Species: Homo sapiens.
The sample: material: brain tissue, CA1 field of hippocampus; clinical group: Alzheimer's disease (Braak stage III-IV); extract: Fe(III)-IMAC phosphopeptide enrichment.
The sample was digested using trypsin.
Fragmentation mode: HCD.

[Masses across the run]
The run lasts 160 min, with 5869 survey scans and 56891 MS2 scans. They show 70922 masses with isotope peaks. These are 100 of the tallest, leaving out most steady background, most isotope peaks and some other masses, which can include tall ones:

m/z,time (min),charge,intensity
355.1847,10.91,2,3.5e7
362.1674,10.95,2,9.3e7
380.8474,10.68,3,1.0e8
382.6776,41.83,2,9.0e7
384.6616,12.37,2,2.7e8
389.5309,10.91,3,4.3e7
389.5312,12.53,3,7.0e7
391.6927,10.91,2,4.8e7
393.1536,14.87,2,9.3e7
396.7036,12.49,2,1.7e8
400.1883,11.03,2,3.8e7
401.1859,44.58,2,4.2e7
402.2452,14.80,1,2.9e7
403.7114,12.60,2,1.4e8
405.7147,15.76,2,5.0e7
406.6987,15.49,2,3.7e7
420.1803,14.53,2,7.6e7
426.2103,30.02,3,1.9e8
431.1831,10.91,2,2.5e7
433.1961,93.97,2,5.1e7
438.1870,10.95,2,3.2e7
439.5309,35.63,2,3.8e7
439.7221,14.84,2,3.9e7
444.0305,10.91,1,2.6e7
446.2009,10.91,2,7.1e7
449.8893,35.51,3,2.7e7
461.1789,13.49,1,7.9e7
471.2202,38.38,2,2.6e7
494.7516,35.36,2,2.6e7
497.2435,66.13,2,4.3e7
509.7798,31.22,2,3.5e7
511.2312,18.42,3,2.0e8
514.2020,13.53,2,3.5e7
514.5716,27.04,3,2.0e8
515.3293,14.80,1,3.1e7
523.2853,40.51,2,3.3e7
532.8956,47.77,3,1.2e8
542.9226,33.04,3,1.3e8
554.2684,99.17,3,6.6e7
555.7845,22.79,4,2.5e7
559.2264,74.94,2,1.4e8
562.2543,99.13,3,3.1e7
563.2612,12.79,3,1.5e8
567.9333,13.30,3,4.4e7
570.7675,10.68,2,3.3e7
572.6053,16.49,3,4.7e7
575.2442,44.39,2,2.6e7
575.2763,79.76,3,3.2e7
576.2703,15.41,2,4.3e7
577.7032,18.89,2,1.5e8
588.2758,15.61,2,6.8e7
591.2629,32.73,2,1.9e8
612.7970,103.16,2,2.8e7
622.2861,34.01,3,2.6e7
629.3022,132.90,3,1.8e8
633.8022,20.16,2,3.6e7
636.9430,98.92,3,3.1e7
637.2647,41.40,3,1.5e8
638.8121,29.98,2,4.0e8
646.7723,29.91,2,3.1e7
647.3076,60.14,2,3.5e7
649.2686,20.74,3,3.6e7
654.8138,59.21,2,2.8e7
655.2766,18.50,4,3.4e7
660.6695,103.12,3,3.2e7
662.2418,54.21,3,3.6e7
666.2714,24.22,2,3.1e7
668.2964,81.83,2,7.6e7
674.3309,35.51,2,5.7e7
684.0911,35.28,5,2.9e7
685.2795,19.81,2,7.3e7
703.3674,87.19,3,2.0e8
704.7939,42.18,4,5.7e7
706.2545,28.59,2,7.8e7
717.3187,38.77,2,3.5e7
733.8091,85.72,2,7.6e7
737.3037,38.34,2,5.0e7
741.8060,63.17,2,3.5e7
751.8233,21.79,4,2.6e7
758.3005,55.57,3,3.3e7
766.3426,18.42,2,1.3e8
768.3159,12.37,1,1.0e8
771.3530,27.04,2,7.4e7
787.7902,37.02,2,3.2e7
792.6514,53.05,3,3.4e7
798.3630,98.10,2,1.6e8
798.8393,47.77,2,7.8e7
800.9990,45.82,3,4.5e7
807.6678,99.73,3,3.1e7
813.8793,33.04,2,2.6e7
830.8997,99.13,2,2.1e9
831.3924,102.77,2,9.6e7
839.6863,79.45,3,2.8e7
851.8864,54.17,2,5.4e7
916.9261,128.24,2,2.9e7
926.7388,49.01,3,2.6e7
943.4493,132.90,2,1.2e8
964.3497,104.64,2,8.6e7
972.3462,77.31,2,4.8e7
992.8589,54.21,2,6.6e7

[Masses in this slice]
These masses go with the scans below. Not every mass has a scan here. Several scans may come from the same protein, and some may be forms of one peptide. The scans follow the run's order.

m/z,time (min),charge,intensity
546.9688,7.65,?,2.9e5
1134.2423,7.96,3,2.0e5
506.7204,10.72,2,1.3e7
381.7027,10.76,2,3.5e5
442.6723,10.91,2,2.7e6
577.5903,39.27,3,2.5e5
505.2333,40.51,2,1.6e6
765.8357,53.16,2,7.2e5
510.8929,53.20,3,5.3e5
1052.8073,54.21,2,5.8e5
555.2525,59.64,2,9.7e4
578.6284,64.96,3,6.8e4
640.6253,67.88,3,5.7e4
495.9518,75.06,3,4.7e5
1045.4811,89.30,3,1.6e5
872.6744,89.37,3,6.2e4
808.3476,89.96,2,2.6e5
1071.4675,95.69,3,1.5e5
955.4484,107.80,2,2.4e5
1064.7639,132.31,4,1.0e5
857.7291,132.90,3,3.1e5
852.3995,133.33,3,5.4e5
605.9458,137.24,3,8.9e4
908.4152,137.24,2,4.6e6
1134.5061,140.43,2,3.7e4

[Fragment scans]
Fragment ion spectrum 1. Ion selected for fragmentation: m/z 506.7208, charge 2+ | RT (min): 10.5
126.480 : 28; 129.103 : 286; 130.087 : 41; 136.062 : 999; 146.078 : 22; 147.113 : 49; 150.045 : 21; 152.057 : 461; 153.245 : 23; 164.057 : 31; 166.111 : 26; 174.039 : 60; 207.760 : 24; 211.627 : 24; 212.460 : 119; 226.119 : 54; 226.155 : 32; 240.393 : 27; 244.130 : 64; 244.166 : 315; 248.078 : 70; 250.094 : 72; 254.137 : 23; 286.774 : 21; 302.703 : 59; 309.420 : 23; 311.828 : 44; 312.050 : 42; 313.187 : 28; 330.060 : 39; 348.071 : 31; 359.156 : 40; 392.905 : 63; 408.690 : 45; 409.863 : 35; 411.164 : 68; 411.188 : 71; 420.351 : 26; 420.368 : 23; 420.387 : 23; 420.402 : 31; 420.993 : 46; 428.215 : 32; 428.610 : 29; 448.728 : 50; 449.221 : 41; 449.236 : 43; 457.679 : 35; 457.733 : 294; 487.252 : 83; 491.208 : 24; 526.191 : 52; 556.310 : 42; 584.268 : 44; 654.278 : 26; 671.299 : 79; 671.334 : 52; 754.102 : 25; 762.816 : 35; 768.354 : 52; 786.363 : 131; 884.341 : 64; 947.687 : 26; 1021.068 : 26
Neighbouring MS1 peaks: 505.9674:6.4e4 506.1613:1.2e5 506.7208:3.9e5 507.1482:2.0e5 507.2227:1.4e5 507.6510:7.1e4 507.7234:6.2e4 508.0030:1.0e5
Peptide call: KDDKDS[Phospho]PK
Posterior probability: 0.99
From: Sodium/potassium-transporting ATPase subunit alpha-3 (ATP1A3, P13637)
Identified fragments:
  129.103 y1-H2O+
  130.087 y1-NH3+
  147.113 y1+
  226.119 b2-H2O+
  226.155 y2-H2O+
  244.130 b2+
  244.166 y2+
  313.187 y3-H3PO4+
  359.156 b3+
  411.164 y3+
  428.215 y4-H3PO4+
  457.733 prec-H3PO4++
  487.252 b4+
  526.191 y4+
  556.310 y5-H3PO4+
  584.268 b5-H2O+
  671.299 b6-H3PO4+
  671.334 y6-H3PO4+
  768.354 b7-H3PO4+
  786.363 y7-H3PO4+
  884.341 y7+

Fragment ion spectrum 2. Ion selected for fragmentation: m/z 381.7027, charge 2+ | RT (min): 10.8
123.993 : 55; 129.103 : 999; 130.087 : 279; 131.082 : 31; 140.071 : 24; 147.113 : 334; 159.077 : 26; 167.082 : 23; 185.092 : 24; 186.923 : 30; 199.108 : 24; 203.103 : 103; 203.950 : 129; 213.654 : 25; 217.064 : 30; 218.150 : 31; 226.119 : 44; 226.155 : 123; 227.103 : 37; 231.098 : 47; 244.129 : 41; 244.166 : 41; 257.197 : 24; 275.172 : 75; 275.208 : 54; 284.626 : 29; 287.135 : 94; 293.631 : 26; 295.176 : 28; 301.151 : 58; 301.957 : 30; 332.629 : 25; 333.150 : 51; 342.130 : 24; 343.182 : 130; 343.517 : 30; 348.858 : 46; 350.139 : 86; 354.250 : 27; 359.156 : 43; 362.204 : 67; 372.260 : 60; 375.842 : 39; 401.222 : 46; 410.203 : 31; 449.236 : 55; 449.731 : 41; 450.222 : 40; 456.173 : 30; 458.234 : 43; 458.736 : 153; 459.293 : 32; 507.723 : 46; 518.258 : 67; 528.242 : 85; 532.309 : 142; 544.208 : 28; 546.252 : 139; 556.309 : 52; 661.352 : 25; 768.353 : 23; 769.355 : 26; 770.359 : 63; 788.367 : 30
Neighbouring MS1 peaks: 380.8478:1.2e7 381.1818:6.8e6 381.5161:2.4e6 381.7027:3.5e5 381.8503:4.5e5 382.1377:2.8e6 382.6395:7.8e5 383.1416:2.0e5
Peptide call: TEGAEKK
Posterior probability: 0.75
Competing matches: something unlisted [0.25]
From: 14-3-3 protein zeta/delta (YWHAZ, P63104), if the peptide is right
Identified fragments:
  129.103 y1-H2O+
  130.087 y1-NH3+
  147.113 y1+
  203.103 a2+
  231.098 b2+
  257.197 y2-H2O+
  275.208 y2+
  359.156 b4+
  532.309 y5+
  661.352 y6+

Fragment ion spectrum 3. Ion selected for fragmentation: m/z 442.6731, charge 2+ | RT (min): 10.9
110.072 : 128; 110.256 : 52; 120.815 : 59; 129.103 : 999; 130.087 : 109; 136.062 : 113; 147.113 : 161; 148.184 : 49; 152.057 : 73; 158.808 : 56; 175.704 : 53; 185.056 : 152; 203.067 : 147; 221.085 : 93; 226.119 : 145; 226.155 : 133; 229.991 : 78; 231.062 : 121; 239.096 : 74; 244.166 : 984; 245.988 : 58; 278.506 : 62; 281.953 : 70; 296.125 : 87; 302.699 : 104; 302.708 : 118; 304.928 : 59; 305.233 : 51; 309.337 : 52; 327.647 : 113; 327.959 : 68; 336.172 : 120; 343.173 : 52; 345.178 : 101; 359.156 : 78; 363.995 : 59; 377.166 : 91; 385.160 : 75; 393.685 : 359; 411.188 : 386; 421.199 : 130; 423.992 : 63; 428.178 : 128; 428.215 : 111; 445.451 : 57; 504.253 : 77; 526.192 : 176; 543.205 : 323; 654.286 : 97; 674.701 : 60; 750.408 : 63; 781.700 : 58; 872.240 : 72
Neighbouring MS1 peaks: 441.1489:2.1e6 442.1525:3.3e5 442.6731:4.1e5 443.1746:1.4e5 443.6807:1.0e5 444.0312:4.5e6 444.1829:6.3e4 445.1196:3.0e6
Relative to scan 1, the neutral mass is about 128.10 Da lighter. The peaks in common include scan 1's y1+, y2+ and y4+. Shifted by that mass: that scan's b3+ to 231.062 (b2+ here), b4+ to 359.156 (b3+ here).
Peptide call: DDKDS[Phospho]PK
Posterior probability: 0.99
From: Sodium/potassium-transporting ATPase subunit alpha-3 (ATP1A3, P13637)
Identified fragments:
  129.103 y1-H2O+
  130.087 y1-NH3+
  147.113 y1+
  203.067 a2+
  226.155 y2-H2O+
  231.062 b2+
  244.166 y2+
  327.647 y5++
  336.172 y6-H3PO4++
  359.156 b3+
  385.160 y6++
  393.685 prec-H3PO4++
  428.215 y4-H3PO4+
  526.192 y4+
  543.205 b5-H3PO4+
  654.286 y5+

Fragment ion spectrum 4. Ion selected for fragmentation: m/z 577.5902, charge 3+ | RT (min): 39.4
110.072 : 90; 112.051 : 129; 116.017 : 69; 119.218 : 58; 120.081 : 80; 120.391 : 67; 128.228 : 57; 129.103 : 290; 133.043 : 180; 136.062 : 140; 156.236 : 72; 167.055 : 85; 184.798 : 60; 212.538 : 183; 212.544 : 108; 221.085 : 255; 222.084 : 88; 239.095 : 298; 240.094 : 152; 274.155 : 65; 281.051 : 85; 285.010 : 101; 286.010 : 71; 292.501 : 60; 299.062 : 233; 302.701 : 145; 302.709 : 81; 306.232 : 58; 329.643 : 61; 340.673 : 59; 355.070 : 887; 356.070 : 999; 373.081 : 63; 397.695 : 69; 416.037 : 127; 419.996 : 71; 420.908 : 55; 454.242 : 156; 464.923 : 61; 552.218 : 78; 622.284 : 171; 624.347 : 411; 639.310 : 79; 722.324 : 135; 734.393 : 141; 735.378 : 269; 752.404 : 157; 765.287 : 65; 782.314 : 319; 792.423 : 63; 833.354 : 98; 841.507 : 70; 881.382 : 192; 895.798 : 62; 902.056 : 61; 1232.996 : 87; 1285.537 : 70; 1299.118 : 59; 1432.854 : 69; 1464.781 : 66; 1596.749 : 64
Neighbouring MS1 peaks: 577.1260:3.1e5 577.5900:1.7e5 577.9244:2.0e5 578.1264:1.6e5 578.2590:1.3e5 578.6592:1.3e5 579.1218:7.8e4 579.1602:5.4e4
Peptide call: KYNTDC[Carbamidomethyl]VQGLTHS[Phospho]K
Posterior probability: 0.75
Competing matches: KYNTDC[Carbamidomethyl]VQGLT[Phospho]HSK [0.15]
Same sequence; the site is what is uncertain.
From: Sodium/potassium-transporting ATPase subunit alpha-3 (ATP1A3, P13637)
Identified fragments under the best match:
  110.072 immonium H
  129.103 y1-H2O+
  133.043 immonium C(cam)
  274.155 b2-H2O+
  454.242 y4-H3PO4+
  552.218 y4+
  622.284 b5+
  624.347 y6-H3PO4+
  722.324 y6+
  752.404 y7-H3PO4+
  765.287 b6-NH3+
  782.314 b6+
  833.354 y7-NH3+
  881.382 b7+

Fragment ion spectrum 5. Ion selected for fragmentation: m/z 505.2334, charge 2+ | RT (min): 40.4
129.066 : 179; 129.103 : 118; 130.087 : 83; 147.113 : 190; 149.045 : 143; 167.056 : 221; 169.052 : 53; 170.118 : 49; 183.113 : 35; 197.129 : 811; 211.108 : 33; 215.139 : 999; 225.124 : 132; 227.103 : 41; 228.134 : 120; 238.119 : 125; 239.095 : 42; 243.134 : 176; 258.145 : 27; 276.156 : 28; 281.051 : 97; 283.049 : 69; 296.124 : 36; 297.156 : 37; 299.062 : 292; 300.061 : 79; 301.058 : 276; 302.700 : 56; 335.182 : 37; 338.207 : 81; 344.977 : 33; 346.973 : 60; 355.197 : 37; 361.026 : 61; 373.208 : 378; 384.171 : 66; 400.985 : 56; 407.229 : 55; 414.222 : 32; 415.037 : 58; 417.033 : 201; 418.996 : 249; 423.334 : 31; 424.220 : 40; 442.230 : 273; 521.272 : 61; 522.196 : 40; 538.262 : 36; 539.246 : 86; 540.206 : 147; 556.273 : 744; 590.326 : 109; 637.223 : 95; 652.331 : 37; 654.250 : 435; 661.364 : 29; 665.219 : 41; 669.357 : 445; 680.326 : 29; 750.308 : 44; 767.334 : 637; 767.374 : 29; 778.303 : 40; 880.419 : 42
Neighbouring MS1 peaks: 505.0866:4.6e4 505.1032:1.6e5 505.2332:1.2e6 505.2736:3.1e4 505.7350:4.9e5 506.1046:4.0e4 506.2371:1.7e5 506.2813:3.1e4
Peptide call: EILNS[Phospho]PEK
Posterior probability: 0.99
From: 14-3-3 protein zeta/delta (YWHAZ, P63104) (or a close relative)
Identified fragments:
  129.103 y1-H2O+
  130.087 y1-NH3+
  147.113 y1+
  215.139 a2+
  225.124 b2-H2O+
  227.103 PE internal
  228.134 LN internal
  243.134 b2+
  258.145 y2-H2O+
  276.156 y2+
  335.182 y6-H3PO4++
  338.207 b3-H2O+
  355.197 y3-H2O+
  373.208 y3+
  384.171 y6++
  442.230 y4-H3PO4+
  522.196 y4-H2O+
  540.206 y4+
  556.273 y5-H3PO4+
  637.223 y5-NH3+
  654.250 y5+
  669.357 y6-H3PO4+
  750.308 y6-NH3+
  767.334 y6+
  880.419 y7+

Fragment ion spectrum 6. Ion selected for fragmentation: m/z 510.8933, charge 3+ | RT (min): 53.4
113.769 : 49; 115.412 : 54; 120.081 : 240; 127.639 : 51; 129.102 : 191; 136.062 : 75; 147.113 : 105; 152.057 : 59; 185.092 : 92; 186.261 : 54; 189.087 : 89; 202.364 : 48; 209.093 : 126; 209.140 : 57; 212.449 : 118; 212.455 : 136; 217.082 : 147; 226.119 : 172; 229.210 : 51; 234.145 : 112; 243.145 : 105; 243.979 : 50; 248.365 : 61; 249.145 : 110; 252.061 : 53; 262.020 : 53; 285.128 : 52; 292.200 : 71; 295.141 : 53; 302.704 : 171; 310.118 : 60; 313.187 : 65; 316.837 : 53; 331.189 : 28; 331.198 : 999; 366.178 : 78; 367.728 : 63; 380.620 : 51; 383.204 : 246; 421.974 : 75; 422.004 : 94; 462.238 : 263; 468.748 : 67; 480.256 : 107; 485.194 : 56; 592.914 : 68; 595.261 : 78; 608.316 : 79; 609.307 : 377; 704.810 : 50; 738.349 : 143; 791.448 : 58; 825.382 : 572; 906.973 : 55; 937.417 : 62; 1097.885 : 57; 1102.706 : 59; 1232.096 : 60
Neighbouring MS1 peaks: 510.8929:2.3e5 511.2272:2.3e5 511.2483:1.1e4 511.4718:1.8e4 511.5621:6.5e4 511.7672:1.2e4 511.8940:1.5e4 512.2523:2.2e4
Peptide call: NKAS[Phospho]PQSEFMPSK
Posterior probability: 0.99
From: Anillin (ANLN, Q9NQW6)
Identified fragments:
  120.081 immonium F
  129.102 y1-H2O+
  147.113 y1+
  185.092 PS internal
  189.087 SE-CO internal
  217.082 SE internal
  226.119 b2-NH3+
  234.145 y2+
  243.145 b2+
  313.187 y3-H2O+
  331.198 y3+
  383.204 b4-H3PO4+
  462.238 y4+
  480.256 b5-H3PO4+
  608.316 b6-H3PO4+
  609.307 y5+
  738.349 y6+
  825.382 y7+

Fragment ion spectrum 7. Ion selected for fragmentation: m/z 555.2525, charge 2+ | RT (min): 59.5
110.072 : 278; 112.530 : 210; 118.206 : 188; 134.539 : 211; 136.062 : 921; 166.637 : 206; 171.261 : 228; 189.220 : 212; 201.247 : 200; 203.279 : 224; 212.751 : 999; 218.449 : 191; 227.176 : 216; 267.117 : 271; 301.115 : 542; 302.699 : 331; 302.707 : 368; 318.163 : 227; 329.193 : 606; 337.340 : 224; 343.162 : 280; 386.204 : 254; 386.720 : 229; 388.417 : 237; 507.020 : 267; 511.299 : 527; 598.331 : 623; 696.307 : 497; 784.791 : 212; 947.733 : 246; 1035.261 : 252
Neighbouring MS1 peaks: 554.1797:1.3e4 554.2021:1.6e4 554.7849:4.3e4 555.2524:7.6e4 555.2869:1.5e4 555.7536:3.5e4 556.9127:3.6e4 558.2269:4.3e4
Peptide call: AGGDLSLS[Phospho]PGR
Posterior probability: 0.90
From: Brain-enriched guanylate kinase-associated protein (BEGAIN, Q9BUH8)
Identified fragments:
  301.115 b4+
  329.193 y3+
  343.162 GGDL internal
  511.299 y5-H3PO4+
  598.331 y6-H3PO4+
  696.307 y6+

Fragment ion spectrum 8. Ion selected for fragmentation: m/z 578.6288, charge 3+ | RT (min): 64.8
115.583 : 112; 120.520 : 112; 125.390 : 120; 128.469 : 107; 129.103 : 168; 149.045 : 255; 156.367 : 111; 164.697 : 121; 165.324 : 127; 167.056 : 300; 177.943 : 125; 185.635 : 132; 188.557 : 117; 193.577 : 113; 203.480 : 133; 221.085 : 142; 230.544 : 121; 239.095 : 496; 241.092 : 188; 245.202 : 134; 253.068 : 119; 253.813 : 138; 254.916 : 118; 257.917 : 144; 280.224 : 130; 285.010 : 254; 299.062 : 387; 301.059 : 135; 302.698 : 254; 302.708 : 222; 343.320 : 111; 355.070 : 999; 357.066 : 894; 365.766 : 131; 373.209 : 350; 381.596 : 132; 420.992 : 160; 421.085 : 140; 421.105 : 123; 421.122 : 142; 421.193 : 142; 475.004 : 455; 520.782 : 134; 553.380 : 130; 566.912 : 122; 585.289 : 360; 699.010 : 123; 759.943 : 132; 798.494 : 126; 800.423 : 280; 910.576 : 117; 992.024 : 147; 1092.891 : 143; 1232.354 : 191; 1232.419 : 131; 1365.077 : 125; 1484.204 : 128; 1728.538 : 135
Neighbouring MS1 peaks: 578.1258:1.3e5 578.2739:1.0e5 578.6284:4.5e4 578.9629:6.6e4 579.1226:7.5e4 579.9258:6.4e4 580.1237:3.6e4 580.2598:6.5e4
Peptide call: KKSAPETLT[Phospho]LPDPEK
Posterior probability: 0.30
Competing matches: KKSAPET[Phospho]LTLPDPEK [0.15]; KKS[Phospho]APETLTLPDPEK [0.15]; something unlisted [0.40]
Same sequence; the site is what is uncertain.
From: Cytoplasmic phosphatidylinositol transfer protein 1 (PITPNC1, Q9UKF7), if the peptide is right
Identified fragments under the best match:
  129.103 b2++
  373.209 y3+
  585.289 y5+

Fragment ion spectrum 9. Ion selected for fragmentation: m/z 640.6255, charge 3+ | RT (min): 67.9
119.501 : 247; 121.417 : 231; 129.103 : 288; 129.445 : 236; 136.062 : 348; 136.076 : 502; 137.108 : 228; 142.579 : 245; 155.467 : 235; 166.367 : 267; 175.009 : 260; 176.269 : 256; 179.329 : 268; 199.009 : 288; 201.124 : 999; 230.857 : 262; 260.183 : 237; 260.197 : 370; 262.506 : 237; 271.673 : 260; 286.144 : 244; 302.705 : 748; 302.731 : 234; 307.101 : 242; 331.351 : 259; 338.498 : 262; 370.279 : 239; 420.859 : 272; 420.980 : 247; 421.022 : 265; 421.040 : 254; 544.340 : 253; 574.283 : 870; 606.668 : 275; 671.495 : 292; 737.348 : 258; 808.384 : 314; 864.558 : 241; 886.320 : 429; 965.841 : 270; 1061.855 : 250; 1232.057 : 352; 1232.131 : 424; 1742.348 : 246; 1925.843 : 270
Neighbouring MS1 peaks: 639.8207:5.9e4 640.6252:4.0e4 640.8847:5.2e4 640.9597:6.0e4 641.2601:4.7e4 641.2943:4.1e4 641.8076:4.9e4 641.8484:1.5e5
Peptide call: S[Phospho]VSKSDSDLIAYPSNEK
Posterior probability: 0.40
Competing matches: SVS[Phospho]KSDSDLIAYPSNEK [0.20]; SVSKS[Phospho]DSDLIAYPSNEK [0.15]; SVSKSDS[Phospho]DLIAYPSNEK [0.10]
Same sequence; the site is what is uncertain.
From: Ankyrin repeat and sterile alpha motif domain-containing protein 1B (ANKS1B, Q7Z6G8)
Identified fragments under the best match:
  129.103 y1-H2O+
  136.076 immonium Y
  574.283 y5+
  737.348 y6+
  808.384 y7+
  886.320 b8+

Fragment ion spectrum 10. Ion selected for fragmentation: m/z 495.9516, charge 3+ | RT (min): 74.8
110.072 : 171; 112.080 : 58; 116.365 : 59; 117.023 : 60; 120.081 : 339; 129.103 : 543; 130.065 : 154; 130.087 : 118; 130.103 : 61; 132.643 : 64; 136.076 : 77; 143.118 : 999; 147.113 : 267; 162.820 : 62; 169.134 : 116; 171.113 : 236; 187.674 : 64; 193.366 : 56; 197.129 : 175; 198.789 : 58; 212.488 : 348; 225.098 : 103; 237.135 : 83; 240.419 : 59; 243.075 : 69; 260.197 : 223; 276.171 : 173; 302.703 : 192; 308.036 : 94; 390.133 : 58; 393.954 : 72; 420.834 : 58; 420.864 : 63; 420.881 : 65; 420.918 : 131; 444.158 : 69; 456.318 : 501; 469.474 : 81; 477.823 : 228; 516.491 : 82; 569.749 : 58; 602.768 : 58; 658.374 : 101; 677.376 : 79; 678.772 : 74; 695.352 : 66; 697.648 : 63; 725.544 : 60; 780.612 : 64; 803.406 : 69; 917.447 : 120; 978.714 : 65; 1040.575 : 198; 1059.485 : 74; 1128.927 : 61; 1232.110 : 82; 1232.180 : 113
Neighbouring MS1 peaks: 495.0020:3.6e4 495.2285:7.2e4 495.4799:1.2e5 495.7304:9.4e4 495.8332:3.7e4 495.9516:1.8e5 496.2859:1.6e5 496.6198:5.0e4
Peptide call: AVFKGGQDNIPVLK
Posterior probability: 0.99
From: Sodium/potassium-transporting ATPase subunit alpha-3 (ATP1A3, P13637)
Identified fragments:
  120.081 immonium F
  129.103 y1-H2O+
  130.087 y1-NH3+
  143.118 a2+
  147.113 y1+
  169.134 PV-CO internal
  171.113 b2+
  197.129 PV internal
  260.197 y2+
  276.171 FK internal
  456.318 y4+
  658.374 y12++
  803.406 b8+
  917.447 b9+
  1040.575 y10+

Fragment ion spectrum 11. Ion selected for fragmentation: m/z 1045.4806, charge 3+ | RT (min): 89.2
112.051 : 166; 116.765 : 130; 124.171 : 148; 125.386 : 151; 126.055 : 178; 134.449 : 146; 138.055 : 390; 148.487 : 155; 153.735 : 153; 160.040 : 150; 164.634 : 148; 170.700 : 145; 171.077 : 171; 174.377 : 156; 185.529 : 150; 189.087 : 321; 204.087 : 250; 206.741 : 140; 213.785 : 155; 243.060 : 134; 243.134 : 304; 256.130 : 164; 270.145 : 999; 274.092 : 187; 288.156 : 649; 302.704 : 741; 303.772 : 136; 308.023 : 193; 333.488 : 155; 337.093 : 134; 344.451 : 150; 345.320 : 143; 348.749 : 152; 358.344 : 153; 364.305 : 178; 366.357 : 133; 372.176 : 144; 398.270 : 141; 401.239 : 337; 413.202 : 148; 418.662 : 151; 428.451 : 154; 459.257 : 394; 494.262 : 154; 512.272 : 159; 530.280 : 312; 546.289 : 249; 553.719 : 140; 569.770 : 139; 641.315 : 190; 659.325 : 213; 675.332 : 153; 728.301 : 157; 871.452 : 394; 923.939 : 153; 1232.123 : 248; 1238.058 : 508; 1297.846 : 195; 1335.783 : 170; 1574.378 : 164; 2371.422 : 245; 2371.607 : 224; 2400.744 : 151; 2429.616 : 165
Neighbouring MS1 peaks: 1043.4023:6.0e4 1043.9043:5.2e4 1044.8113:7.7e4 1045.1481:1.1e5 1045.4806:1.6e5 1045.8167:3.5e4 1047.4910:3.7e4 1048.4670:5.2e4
Peptide call: STVLEEPVQEDATQETHISS[Phospho]PVESPSQK with an M+2 precursor
Posterior probability: 0.50
Competing matches: STVLEEPVQEDATQETHIS[Phospho]SPVESPSQK with an M+2 precursor [0.30]; STVLEEPVQEDATQET[Phospho]HISSPVESPSQK with an M+2 precursor [0.05]; something unlisted [0.15]
Same sequence; the site is what is uncertain.
From: Ankyrin repeat and sterile alpha motif domain-containing protein 1B (ANKS1B, Q7Z6G8)
Identified fragments under the best match:
  171.077 b2-H2O+
  189.087 b2+
  270.145 b3-H2O+
  288.156 b3+
  372.176 LEE internal
  401.239 b4+
  413.202 PVES internal
  459.257 y4+
  512.272 b5-H2O+
  530.280 b5+
  546.289 y5+
  641.315 b6-H2O+
  659.325 b6+
  675.332 y6+
  871.452 y8+

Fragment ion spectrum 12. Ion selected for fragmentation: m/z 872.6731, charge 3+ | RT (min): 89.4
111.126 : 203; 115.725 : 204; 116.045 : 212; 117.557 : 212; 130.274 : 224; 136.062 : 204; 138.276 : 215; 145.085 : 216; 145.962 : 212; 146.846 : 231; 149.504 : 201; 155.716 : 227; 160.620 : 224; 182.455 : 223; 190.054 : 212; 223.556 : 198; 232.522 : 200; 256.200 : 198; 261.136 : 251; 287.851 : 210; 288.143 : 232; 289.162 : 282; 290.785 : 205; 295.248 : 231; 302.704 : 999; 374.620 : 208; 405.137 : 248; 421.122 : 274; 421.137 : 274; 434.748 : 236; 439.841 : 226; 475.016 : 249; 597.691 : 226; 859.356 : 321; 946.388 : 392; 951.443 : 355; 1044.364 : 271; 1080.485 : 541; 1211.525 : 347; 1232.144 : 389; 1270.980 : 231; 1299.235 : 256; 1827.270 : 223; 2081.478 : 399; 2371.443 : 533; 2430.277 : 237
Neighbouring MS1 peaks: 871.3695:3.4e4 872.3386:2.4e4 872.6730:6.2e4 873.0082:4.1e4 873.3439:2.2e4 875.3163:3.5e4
Peptide call: IHDLEDDLEMSSDASDAS[Phospho]GEEGGR with an M+1 precursor
Posterior probability: 0.80
Competing matches: something unlisted [0.20]
From: General transcription factor IIF subunit 1 (GTF2F1, P35269), if the peptide is right
Identified fragments:
  145.085 y3++
  289.162 y3+
  421.137 MSSD internal
  859.356 y9-H3PO4+
  946.388 y10-H3PO4+
  951.443 b8+
  1044.364 y10+
  1080.485 b9+
  1211.525 b10+

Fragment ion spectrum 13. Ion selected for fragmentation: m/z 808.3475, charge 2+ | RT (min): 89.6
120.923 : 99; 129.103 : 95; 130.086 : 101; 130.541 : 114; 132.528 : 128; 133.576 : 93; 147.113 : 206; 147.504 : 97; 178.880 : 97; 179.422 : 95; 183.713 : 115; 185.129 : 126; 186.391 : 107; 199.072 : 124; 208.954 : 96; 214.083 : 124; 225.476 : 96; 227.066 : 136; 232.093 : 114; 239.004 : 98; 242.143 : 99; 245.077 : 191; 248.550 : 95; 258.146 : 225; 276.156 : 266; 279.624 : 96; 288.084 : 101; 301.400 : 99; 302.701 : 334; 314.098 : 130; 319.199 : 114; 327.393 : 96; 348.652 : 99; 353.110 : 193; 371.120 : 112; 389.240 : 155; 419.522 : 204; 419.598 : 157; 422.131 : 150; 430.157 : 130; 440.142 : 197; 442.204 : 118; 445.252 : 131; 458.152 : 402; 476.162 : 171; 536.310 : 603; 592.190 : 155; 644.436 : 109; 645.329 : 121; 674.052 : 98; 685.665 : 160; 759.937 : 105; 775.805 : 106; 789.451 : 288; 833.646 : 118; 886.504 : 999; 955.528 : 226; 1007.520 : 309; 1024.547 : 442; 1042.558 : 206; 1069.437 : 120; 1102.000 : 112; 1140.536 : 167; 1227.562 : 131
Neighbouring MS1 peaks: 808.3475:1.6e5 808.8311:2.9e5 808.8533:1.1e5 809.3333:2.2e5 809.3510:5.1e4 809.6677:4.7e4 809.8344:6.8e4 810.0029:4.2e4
Peptide call: EDSGSSS[Phospho]PPGVFLEK
Posterior probability: 0.98
From: Rho GTPase-activating protein 39 (ARHGAP39, Q9C0H5)
Identified fragments:
  129.103 y1-H2O+
  130.086 y1-NH3+
  147.113 y1+
  214.083 SGS-H2O internal
  227.066 b2-H2O+
  232.093 SGS internal
  245.077 b2+
  258.146 y2-H2O+
  276.156 y2+
  314.098 b3-H2O+
  371.120 b4-H2O+
  389.240 y3+
  458.152 b5-H2O+
  476.162 b5+
  536.310 y4+
  789.451 y7+
  886.504 y8+
  955.528 y9-H3PO4+
  1042.558 y10-H3PO4+
  1140.536 y10+
  1227.562 y11+

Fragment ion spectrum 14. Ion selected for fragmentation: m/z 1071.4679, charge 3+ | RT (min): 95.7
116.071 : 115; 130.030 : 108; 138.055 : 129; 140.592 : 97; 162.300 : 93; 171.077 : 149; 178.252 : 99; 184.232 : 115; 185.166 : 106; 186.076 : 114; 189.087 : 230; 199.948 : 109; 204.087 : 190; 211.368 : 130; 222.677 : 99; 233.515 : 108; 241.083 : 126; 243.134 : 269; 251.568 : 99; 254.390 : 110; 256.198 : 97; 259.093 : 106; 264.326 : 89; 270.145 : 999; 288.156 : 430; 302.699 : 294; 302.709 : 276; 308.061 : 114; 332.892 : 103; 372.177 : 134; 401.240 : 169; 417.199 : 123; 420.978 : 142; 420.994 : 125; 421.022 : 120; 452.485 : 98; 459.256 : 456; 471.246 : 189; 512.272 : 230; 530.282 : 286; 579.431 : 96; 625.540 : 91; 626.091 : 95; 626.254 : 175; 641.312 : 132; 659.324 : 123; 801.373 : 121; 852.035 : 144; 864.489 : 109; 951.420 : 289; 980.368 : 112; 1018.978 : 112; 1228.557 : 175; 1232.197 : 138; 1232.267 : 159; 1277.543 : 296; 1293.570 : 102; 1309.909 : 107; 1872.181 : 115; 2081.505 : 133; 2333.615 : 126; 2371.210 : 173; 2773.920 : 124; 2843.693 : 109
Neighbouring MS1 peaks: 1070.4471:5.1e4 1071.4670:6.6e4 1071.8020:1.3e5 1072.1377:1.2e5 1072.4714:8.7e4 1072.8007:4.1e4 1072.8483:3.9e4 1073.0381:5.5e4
Peptide call: STVLEEPVQEDATQETHISS[Phospho]PVES[Phospho]PSQK
Posterior probability: 0.60
Competing matches: STVLEEPVQEDATQETHIS[Phospho]SPVES[Phospho]PSQK [0.25]; something unlisted [0.15]
Same sequence; the site is what is uncertain.
From: Ankyrin repeat and sterile alpha motif domain-containing protein 1B (ANKS1B, Q7Z6G8)
Identified fragments under the best match:
  171.077 b2-H2O+
  189.087 b2+
  270.145 b3-H2O+
  288.156 b3+
  372.177 LEE internal
  401.240 b4+
  459.256 y4+
  471.246 VLEE internal
  512.272 b5-H2O+
  530.282 b5+
  626.254 y5+
  641.312 b6-H2O+
  659.324 b6+
  951.420 y8+
  1228.557 y22-H3PO4++
  1277.543 y22++

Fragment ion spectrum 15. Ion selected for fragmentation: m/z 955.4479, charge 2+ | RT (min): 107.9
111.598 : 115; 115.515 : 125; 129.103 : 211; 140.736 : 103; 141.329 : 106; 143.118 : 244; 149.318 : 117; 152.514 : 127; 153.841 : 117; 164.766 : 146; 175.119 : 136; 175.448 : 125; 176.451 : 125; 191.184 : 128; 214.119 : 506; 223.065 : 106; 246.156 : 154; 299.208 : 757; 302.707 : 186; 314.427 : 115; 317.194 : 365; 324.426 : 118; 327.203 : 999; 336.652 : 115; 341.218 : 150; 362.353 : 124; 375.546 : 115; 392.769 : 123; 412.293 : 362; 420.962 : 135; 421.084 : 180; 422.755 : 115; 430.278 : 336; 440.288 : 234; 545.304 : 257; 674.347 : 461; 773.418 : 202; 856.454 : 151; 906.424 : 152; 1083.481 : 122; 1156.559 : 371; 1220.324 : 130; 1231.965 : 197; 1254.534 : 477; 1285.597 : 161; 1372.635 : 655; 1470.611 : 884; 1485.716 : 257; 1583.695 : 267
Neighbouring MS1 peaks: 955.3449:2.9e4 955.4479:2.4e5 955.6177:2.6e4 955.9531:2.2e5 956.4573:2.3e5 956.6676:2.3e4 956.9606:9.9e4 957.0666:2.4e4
Peptide call: GVGIISEGNET[Phospho]VEDIAAR
Posterior probability: 0.99
From: Sodium/potassium-transporting ATPase subunit alpha-3 (ATP1A3, P13637) (or a close relative)
Identified fragments:
  129.103 a2+
  175.119 y1+
  214.119 b3+
  246.156 y2+
  299.208 a4+
  317.194 y3+
  327.203 b4+
  412.293 a5+
  430.278 y4+
  440.288 b5+
  545.304 y5+
  674.347 y6+
  773.418 y7+
  856.454 y8-H3PO4+
  1083.481 y9+
  1156.559 y11-H3PO4+
  1254.534 y11+
  1285.597 y12-H3PO4+
  1372.635 y13-H3PO4+
  1470.611 y13+
  1485.716 y14-H3PO4+
  1583.695 y14+

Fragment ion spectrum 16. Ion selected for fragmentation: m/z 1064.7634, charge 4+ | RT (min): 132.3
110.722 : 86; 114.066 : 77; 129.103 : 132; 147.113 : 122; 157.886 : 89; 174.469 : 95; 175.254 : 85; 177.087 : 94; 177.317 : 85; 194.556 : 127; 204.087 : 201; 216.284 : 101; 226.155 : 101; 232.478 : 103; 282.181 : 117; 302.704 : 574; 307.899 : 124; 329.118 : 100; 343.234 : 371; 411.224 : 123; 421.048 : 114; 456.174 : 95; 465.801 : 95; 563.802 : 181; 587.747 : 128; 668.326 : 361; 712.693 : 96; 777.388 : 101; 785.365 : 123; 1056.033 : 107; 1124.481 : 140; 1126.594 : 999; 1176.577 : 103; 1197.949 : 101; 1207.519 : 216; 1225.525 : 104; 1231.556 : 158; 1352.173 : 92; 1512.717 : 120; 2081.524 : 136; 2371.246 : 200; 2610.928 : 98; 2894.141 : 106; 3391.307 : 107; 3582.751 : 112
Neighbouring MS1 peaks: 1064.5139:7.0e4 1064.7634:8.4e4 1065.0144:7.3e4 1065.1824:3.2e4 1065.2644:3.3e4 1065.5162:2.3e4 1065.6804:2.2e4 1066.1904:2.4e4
Peptide call: KPS[Phospho]LC[Carbamidomethyl]QATSATPTEGPGDLLVEQPLAEEQPPC[Carbamidomethyl]GTSLAPVK with an M+2 precursor
Posterior probability: 0.35
Competing matches: KPSLC[Carbamidomethyl]QAT[Phospho]SATPTEGPGDLLVEQPLAEEQPPC[Carbamidomethyl]GTSLAPVK with an M+2 precursor [0.10]; KPSLC[Carbamidomethyl]QATS[Phospho]ATPTEGPGDLLVEQPLAEEQPPC[Carbamidomethyl]GTSLAPVK with an M+2 precursor [0.10]; something unlisted [0.45]
Same sequence; the site is what is uncertain.
From: Rho GTPase-activating protein 39 (ARHGAP39, Q9C0H5), if the peptide is right
Identified fragments under the best match:
  129.103 y1-H2O+
  147.113 y1+
  226.155 b2+
  282.181 PLA internal
  343.234 y3+
  411.224 PLAE internal
  563.802 y11++
  668.326 PLAEEQ internal
  1124.481 b10+
  1126.594 y11+
  1207.519 b11-H2O+
  1225.525 b11+

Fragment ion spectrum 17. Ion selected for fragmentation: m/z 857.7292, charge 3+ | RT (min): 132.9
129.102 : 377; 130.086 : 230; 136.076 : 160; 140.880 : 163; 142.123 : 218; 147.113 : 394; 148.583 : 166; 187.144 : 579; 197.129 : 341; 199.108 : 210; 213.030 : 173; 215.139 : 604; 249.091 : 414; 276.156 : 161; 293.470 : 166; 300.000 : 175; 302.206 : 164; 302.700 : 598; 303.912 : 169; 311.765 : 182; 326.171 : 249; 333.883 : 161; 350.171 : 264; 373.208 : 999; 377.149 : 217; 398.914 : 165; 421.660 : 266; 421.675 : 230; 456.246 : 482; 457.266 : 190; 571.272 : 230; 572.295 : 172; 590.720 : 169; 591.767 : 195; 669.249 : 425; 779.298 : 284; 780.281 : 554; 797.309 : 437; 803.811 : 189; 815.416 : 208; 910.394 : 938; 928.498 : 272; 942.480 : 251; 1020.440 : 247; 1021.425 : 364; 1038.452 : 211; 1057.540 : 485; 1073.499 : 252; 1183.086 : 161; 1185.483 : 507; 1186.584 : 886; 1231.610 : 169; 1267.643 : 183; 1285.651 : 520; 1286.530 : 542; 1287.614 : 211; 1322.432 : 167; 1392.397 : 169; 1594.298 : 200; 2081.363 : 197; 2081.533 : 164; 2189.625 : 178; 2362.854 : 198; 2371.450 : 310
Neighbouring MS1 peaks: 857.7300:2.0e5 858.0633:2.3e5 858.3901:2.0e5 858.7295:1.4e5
Peptide call: ITELDKDLEEVTM[Oxidation]QLQDT[Phospho]PEK
Posterior probability: 0.99
From: Gamma-aminobutyric acid type B receptor subunit 2 (GABBR2, O75899)
Identified fragments:
  129.102 y1-H2O+
  130.086 y1-NH3+
  147.113 y1+
  187.144 a2+
  197.129 b2-H2O+
  215.139 b2+
  249.091 TM[Oxidation] internal
  276.156 y2+
  326.171 b3-H2O+
  350.171 y6-H3PO4++
  373.208 y3+
  377.149 TM[Oxidation]Q internal
  456.246 y4-H3PO4+
  457.266 b4+
  571.272 y5-H3PO4+
  572.295 b5+
  669.249 y5+
  779.298 y6-H2O+
  780.281 y6-NH3+
  797.309 y6+
  815.416 b7+
  910.394 y7+
  928.498 b8+
  1020.440 y8-H2O+
  1021.425 y8-NH3+
  1038.452 y8+
  1057.540 b9+
  1185.483 y9+
  1186.584 b10+
  1267.643 b11-H2O+
  1285.651 b11+
  1286.530 y10+
  1287.614 y11-H3PO4+

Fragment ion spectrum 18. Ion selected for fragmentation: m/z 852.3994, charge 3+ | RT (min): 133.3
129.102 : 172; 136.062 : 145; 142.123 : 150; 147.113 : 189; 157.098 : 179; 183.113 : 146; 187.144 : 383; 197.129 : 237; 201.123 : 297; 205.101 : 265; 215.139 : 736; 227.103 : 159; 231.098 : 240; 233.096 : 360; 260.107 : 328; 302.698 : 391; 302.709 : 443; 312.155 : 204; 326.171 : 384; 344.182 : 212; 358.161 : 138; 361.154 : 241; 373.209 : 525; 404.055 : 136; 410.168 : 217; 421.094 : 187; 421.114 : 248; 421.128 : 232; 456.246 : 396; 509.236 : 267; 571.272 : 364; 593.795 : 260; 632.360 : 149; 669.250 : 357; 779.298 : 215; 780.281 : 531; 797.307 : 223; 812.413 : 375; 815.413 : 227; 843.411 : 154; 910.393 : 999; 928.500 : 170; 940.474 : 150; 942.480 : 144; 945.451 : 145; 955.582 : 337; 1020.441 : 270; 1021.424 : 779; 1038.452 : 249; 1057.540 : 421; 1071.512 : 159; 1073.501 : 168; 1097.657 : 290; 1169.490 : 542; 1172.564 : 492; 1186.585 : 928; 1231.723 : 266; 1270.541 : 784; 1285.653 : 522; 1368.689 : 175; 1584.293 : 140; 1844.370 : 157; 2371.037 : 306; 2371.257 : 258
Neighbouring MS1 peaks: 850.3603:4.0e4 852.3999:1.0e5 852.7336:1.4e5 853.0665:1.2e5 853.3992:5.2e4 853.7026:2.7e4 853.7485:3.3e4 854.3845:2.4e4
Against scan 17, the neutral mass is about 15.99 Da lighter. Recurring here: that scan's b10+, b11+, y1+, y3+, y5+, y6+, y7+ and y8+. Moved by the same mass: that scan's y9+ to 1169.490, y10+ to 1270.541.
Peptide call: ITELDKDLEEVTMQLQDT[Phospho]PEK
Posterior probability: 0.99
From: Gamma-aminobutyric acid type B receptor subunit 2 (GABBR2, O75899)
Identified fragments:
  129.102 y1-H2O+
  147.113 y1+
  183.113 VT-H2O internal
  187.144 a2+
  197.129 b2-H2O+
  201.123 VT internal
  205.101 TM-CO internal
  215.139 b2+
  227.103 PE internal
  231.098 TE internal
  233.096 TM internal
  260.107 MQ internal
  326.171 b3-H2O+
  344.182 b3+
  358.161 ELD internal
  361.154 TMQ internal
  373.209 y3+
  456.246 y4-H3PO4+
  571.272 y5-H3PO4+
  593.795 b10++
  669.250 y5+
  779.298 y6-H2O+
  780.281 y6-NH3+
  797.307 y6+
  812.413 y7-H3PO4+
  815.413 b7+
  910.393 y7+
  928.500 b8+
  940.474 y8-H3PO4+
  1020.441 y8-H2O+
  1021.424 y8-NH3+
  1038.452 y8+
  1057.540 b9+
  1071.512 y9-H3PO4+
  1169.490 y9+
  1172.564 y10-H3PO4+
  1186.585 b10+
  1270.541 y10+
  1285.653 b11+
  1368.689 b12-H2O+

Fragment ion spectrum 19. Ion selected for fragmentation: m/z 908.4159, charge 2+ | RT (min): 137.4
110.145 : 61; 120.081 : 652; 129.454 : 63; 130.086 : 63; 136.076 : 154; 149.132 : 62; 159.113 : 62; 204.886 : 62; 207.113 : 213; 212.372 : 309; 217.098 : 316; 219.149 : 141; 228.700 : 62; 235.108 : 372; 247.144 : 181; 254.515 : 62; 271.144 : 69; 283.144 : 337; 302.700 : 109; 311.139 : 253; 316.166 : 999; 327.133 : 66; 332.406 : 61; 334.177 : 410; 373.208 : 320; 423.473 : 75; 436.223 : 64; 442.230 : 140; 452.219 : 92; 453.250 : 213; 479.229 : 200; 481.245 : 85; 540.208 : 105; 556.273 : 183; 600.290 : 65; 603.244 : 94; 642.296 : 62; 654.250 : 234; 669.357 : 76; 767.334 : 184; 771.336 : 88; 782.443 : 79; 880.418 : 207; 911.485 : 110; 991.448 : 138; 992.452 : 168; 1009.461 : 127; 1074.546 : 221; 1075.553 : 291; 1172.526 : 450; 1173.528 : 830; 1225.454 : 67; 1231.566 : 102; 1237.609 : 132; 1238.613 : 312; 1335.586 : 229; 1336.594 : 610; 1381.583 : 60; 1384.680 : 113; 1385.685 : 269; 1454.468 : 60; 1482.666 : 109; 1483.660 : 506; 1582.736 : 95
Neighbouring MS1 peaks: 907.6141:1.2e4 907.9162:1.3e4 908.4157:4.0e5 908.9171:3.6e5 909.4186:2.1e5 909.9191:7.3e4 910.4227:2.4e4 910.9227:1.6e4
Compared with scan 5, the neutral mass is about 806.36 Da heavier. The peaks in common include scan 5's y3+, y4+, y5+, y6+ and y7+.
Peptide call: FSVFYYEILNS[Phospho]PEK
Posterior probability: 0.99
From: 14-3-3 protein zeta/delta (YWHAZ, P63104) (or a close relative)
Identified fragments:
  120.081 immonium F
  130.086 y1-NH3+
  136.076 immonium Y
  207.113 a2+
  217.098 b2-H2O+
  219.149 VF-CO internal
  235.108 b2+
  247.144 VF internal
  283.144 FY-CO internal
  311.139 FY internal
  316.166 b3-H2O+
  327.133 YY internal
  334.177 b3+
  373.208 y3+
  442.230 y4-H3PO4+
  453.250 a4+
  481.245 b4+
  540.208 y4+
  556.273 y5-H3PO4+
  603.244 FYYE internal
  654.250 y5+
  669.357 y6-H3PO4+
  767.334 y6+
  782.443 y7-H3PO4+
  880.418 y7+
  911.485 y8-H3PO4+
  991.448 y8-H2O+
  992.452 y8-H2O+ 13C
  1009.461 y8+
  1074.546 y9-H3PO4+
  1075.553 y9-H3PO4+ 13C
  1172.526 y9+
  1237.609 y10-H3PO4+
  1335.586 y10+
  1384.680 y11-H3PO4+
  1482.666 y11+

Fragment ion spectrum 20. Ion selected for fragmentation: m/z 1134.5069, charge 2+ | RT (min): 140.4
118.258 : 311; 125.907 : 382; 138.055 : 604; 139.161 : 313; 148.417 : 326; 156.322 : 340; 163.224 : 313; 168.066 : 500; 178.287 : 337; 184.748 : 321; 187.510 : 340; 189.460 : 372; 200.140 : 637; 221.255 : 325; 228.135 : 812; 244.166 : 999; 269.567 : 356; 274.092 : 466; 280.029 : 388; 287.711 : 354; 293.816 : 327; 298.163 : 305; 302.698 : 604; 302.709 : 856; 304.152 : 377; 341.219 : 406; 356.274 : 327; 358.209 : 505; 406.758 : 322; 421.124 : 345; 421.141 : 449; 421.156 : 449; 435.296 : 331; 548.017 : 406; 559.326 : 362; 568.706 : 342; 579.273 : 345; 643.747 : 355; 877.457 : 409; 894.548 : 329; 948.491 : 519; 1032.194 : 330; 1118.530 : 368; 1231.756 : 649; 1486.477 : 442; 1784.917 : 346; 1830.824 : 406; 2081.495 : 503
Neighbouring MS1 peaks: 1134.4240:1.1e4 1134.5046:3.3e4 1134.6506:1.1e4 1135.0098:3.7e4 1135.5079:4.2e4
Peptide call: NLIDSMDQSAFAGFS[Phospho]FVNPK
Posterior probability: 0.90
From: Protein kinase C delta type (PRKCD, Q05655)
Identified fragments:
  200.140 a2+
  228.135 b2+
  244.166 y2+
  341.219 b3+
  358.209 y3+
  877.457 y8-H3PO4+
  948.491 y9-H3PO4+

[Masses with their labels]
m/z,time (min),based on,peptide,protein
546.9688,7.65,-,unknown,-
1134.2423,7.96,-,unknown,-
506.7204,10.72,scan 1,KDDKDS[Phospho]PK,ATP1A3
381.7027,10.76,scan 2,TEGAEKK (uncertain),"YWHAZ, if the peptide is right"
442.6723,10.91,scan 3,DDKDS[Phospho]PK,ATP1A3
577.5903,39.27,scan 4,KYNTDC[Carbamidomethyl]VQGLTHS[Phospho]K (site uncertain),ATP1A3
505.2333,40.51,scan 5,EILNS[Phospho]PEK,YWHAZ (or a close relative)
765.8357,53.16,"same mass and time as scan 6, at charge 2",NKAS[Phospho]PQSEFMPSK,ANLN
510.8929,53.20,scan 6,NKAS[Phospho]PQSEFMPSK,ANLN
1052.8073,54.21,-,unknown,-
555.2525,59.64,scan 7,AGGDLSLS[Phospho]PGR,BEGAIN
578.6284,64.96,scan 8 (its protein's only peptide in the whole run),KKSAPETLT[Phospho]LPDPEK (only a guess),"PITPNC1, if the peptide is right (rests on one peptide)"
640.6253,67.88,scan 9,S[Phospho]VSKSDSDLIAYPSNEK (site uncertain),ANKS1B
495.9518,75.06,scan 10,AVFKGGQDNIPVLK,ATP1A3
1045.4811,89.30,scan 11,STVLEEPVQEDATQETHISS[Phospho]PVESPSQK with an M+2 precursor (site uncertain),ANKS1B
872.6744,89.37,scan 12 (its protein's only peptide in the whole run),IHDLEDDLEMSSDASDAS[Phospho]GEEGGR with an M+1 precursor (uncertain),"GTF2F1, if the peptide is right (rests on one peptide)"
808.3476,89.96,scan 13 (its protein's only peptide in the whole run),EDSGSSS[Phospho]PPGVFLEK,ARHGAP39 (rests on one peptide)
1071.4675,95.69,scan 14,STVLEEPVQEDATQETHISS[Phospho]PVES[Phospho]PSQK (site uncertain),ANKS1B
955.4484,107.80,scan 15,GVGIISEGNET[Phospho]VEDIAAR,ATP1A3 (or a close relative)
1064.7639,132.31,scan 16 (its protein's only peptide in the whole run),KPS[Phospho]LC[Carbamidomethyl]QATSATPTEGPGDLLVEQPLAEEQPPC[Carbamidomethyl]GTSLAPVK with an M+2 precursor (only a guess),"ARHGAP39, if the peptide is right (rests on one peptide)"
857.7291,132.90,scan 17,ITELDKDLEEVTM[Oxidation]QLQDT[Phospho]PEK,GABBR2
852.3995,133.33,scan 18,ITELDKDLEEVTMQLQDT[Phospho]PEK,GABBR2
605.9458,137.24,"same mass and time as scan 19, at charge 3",FSVFYYEILNS[Phospho]PEK,YWHAZ (or a close relative)
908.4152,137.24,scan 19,FSVFYYEILNS[Phospho]PEK,YWHAZ (or a close relative)
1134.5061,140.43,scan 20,NLIDSMDQSAFAGFS[Phospho]FVNPK,PRKCD

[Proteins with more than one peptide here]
- Scans 1, 3, 4, 10 and 15: 5 peptides of Sodium/potassium-transporting ATPase subunit alpha-3 (ATP1A3, P13637). These scans cover residues 5-12, 44-57, 421-434 and 620-637 of its 1013 residues. 1 of the peptides could also come from a close relative.
- Scans 5 and 19: 2 peptides of 14-3-3 protein zeta/delta (YWHAZ, P63104). These scans cover residues 174-187 of its 245 residues. Each could also come from a close relative. Scan 2 may belong here too.
- Scans 9, 11 and 14: 2 peptides of Ankyrin repeat and sterile alpha motif domain-containing protein 1B (ANKS1B, Q7Z6G8). These scans cover residues 291-318 and 734-750 of its 1248 residues.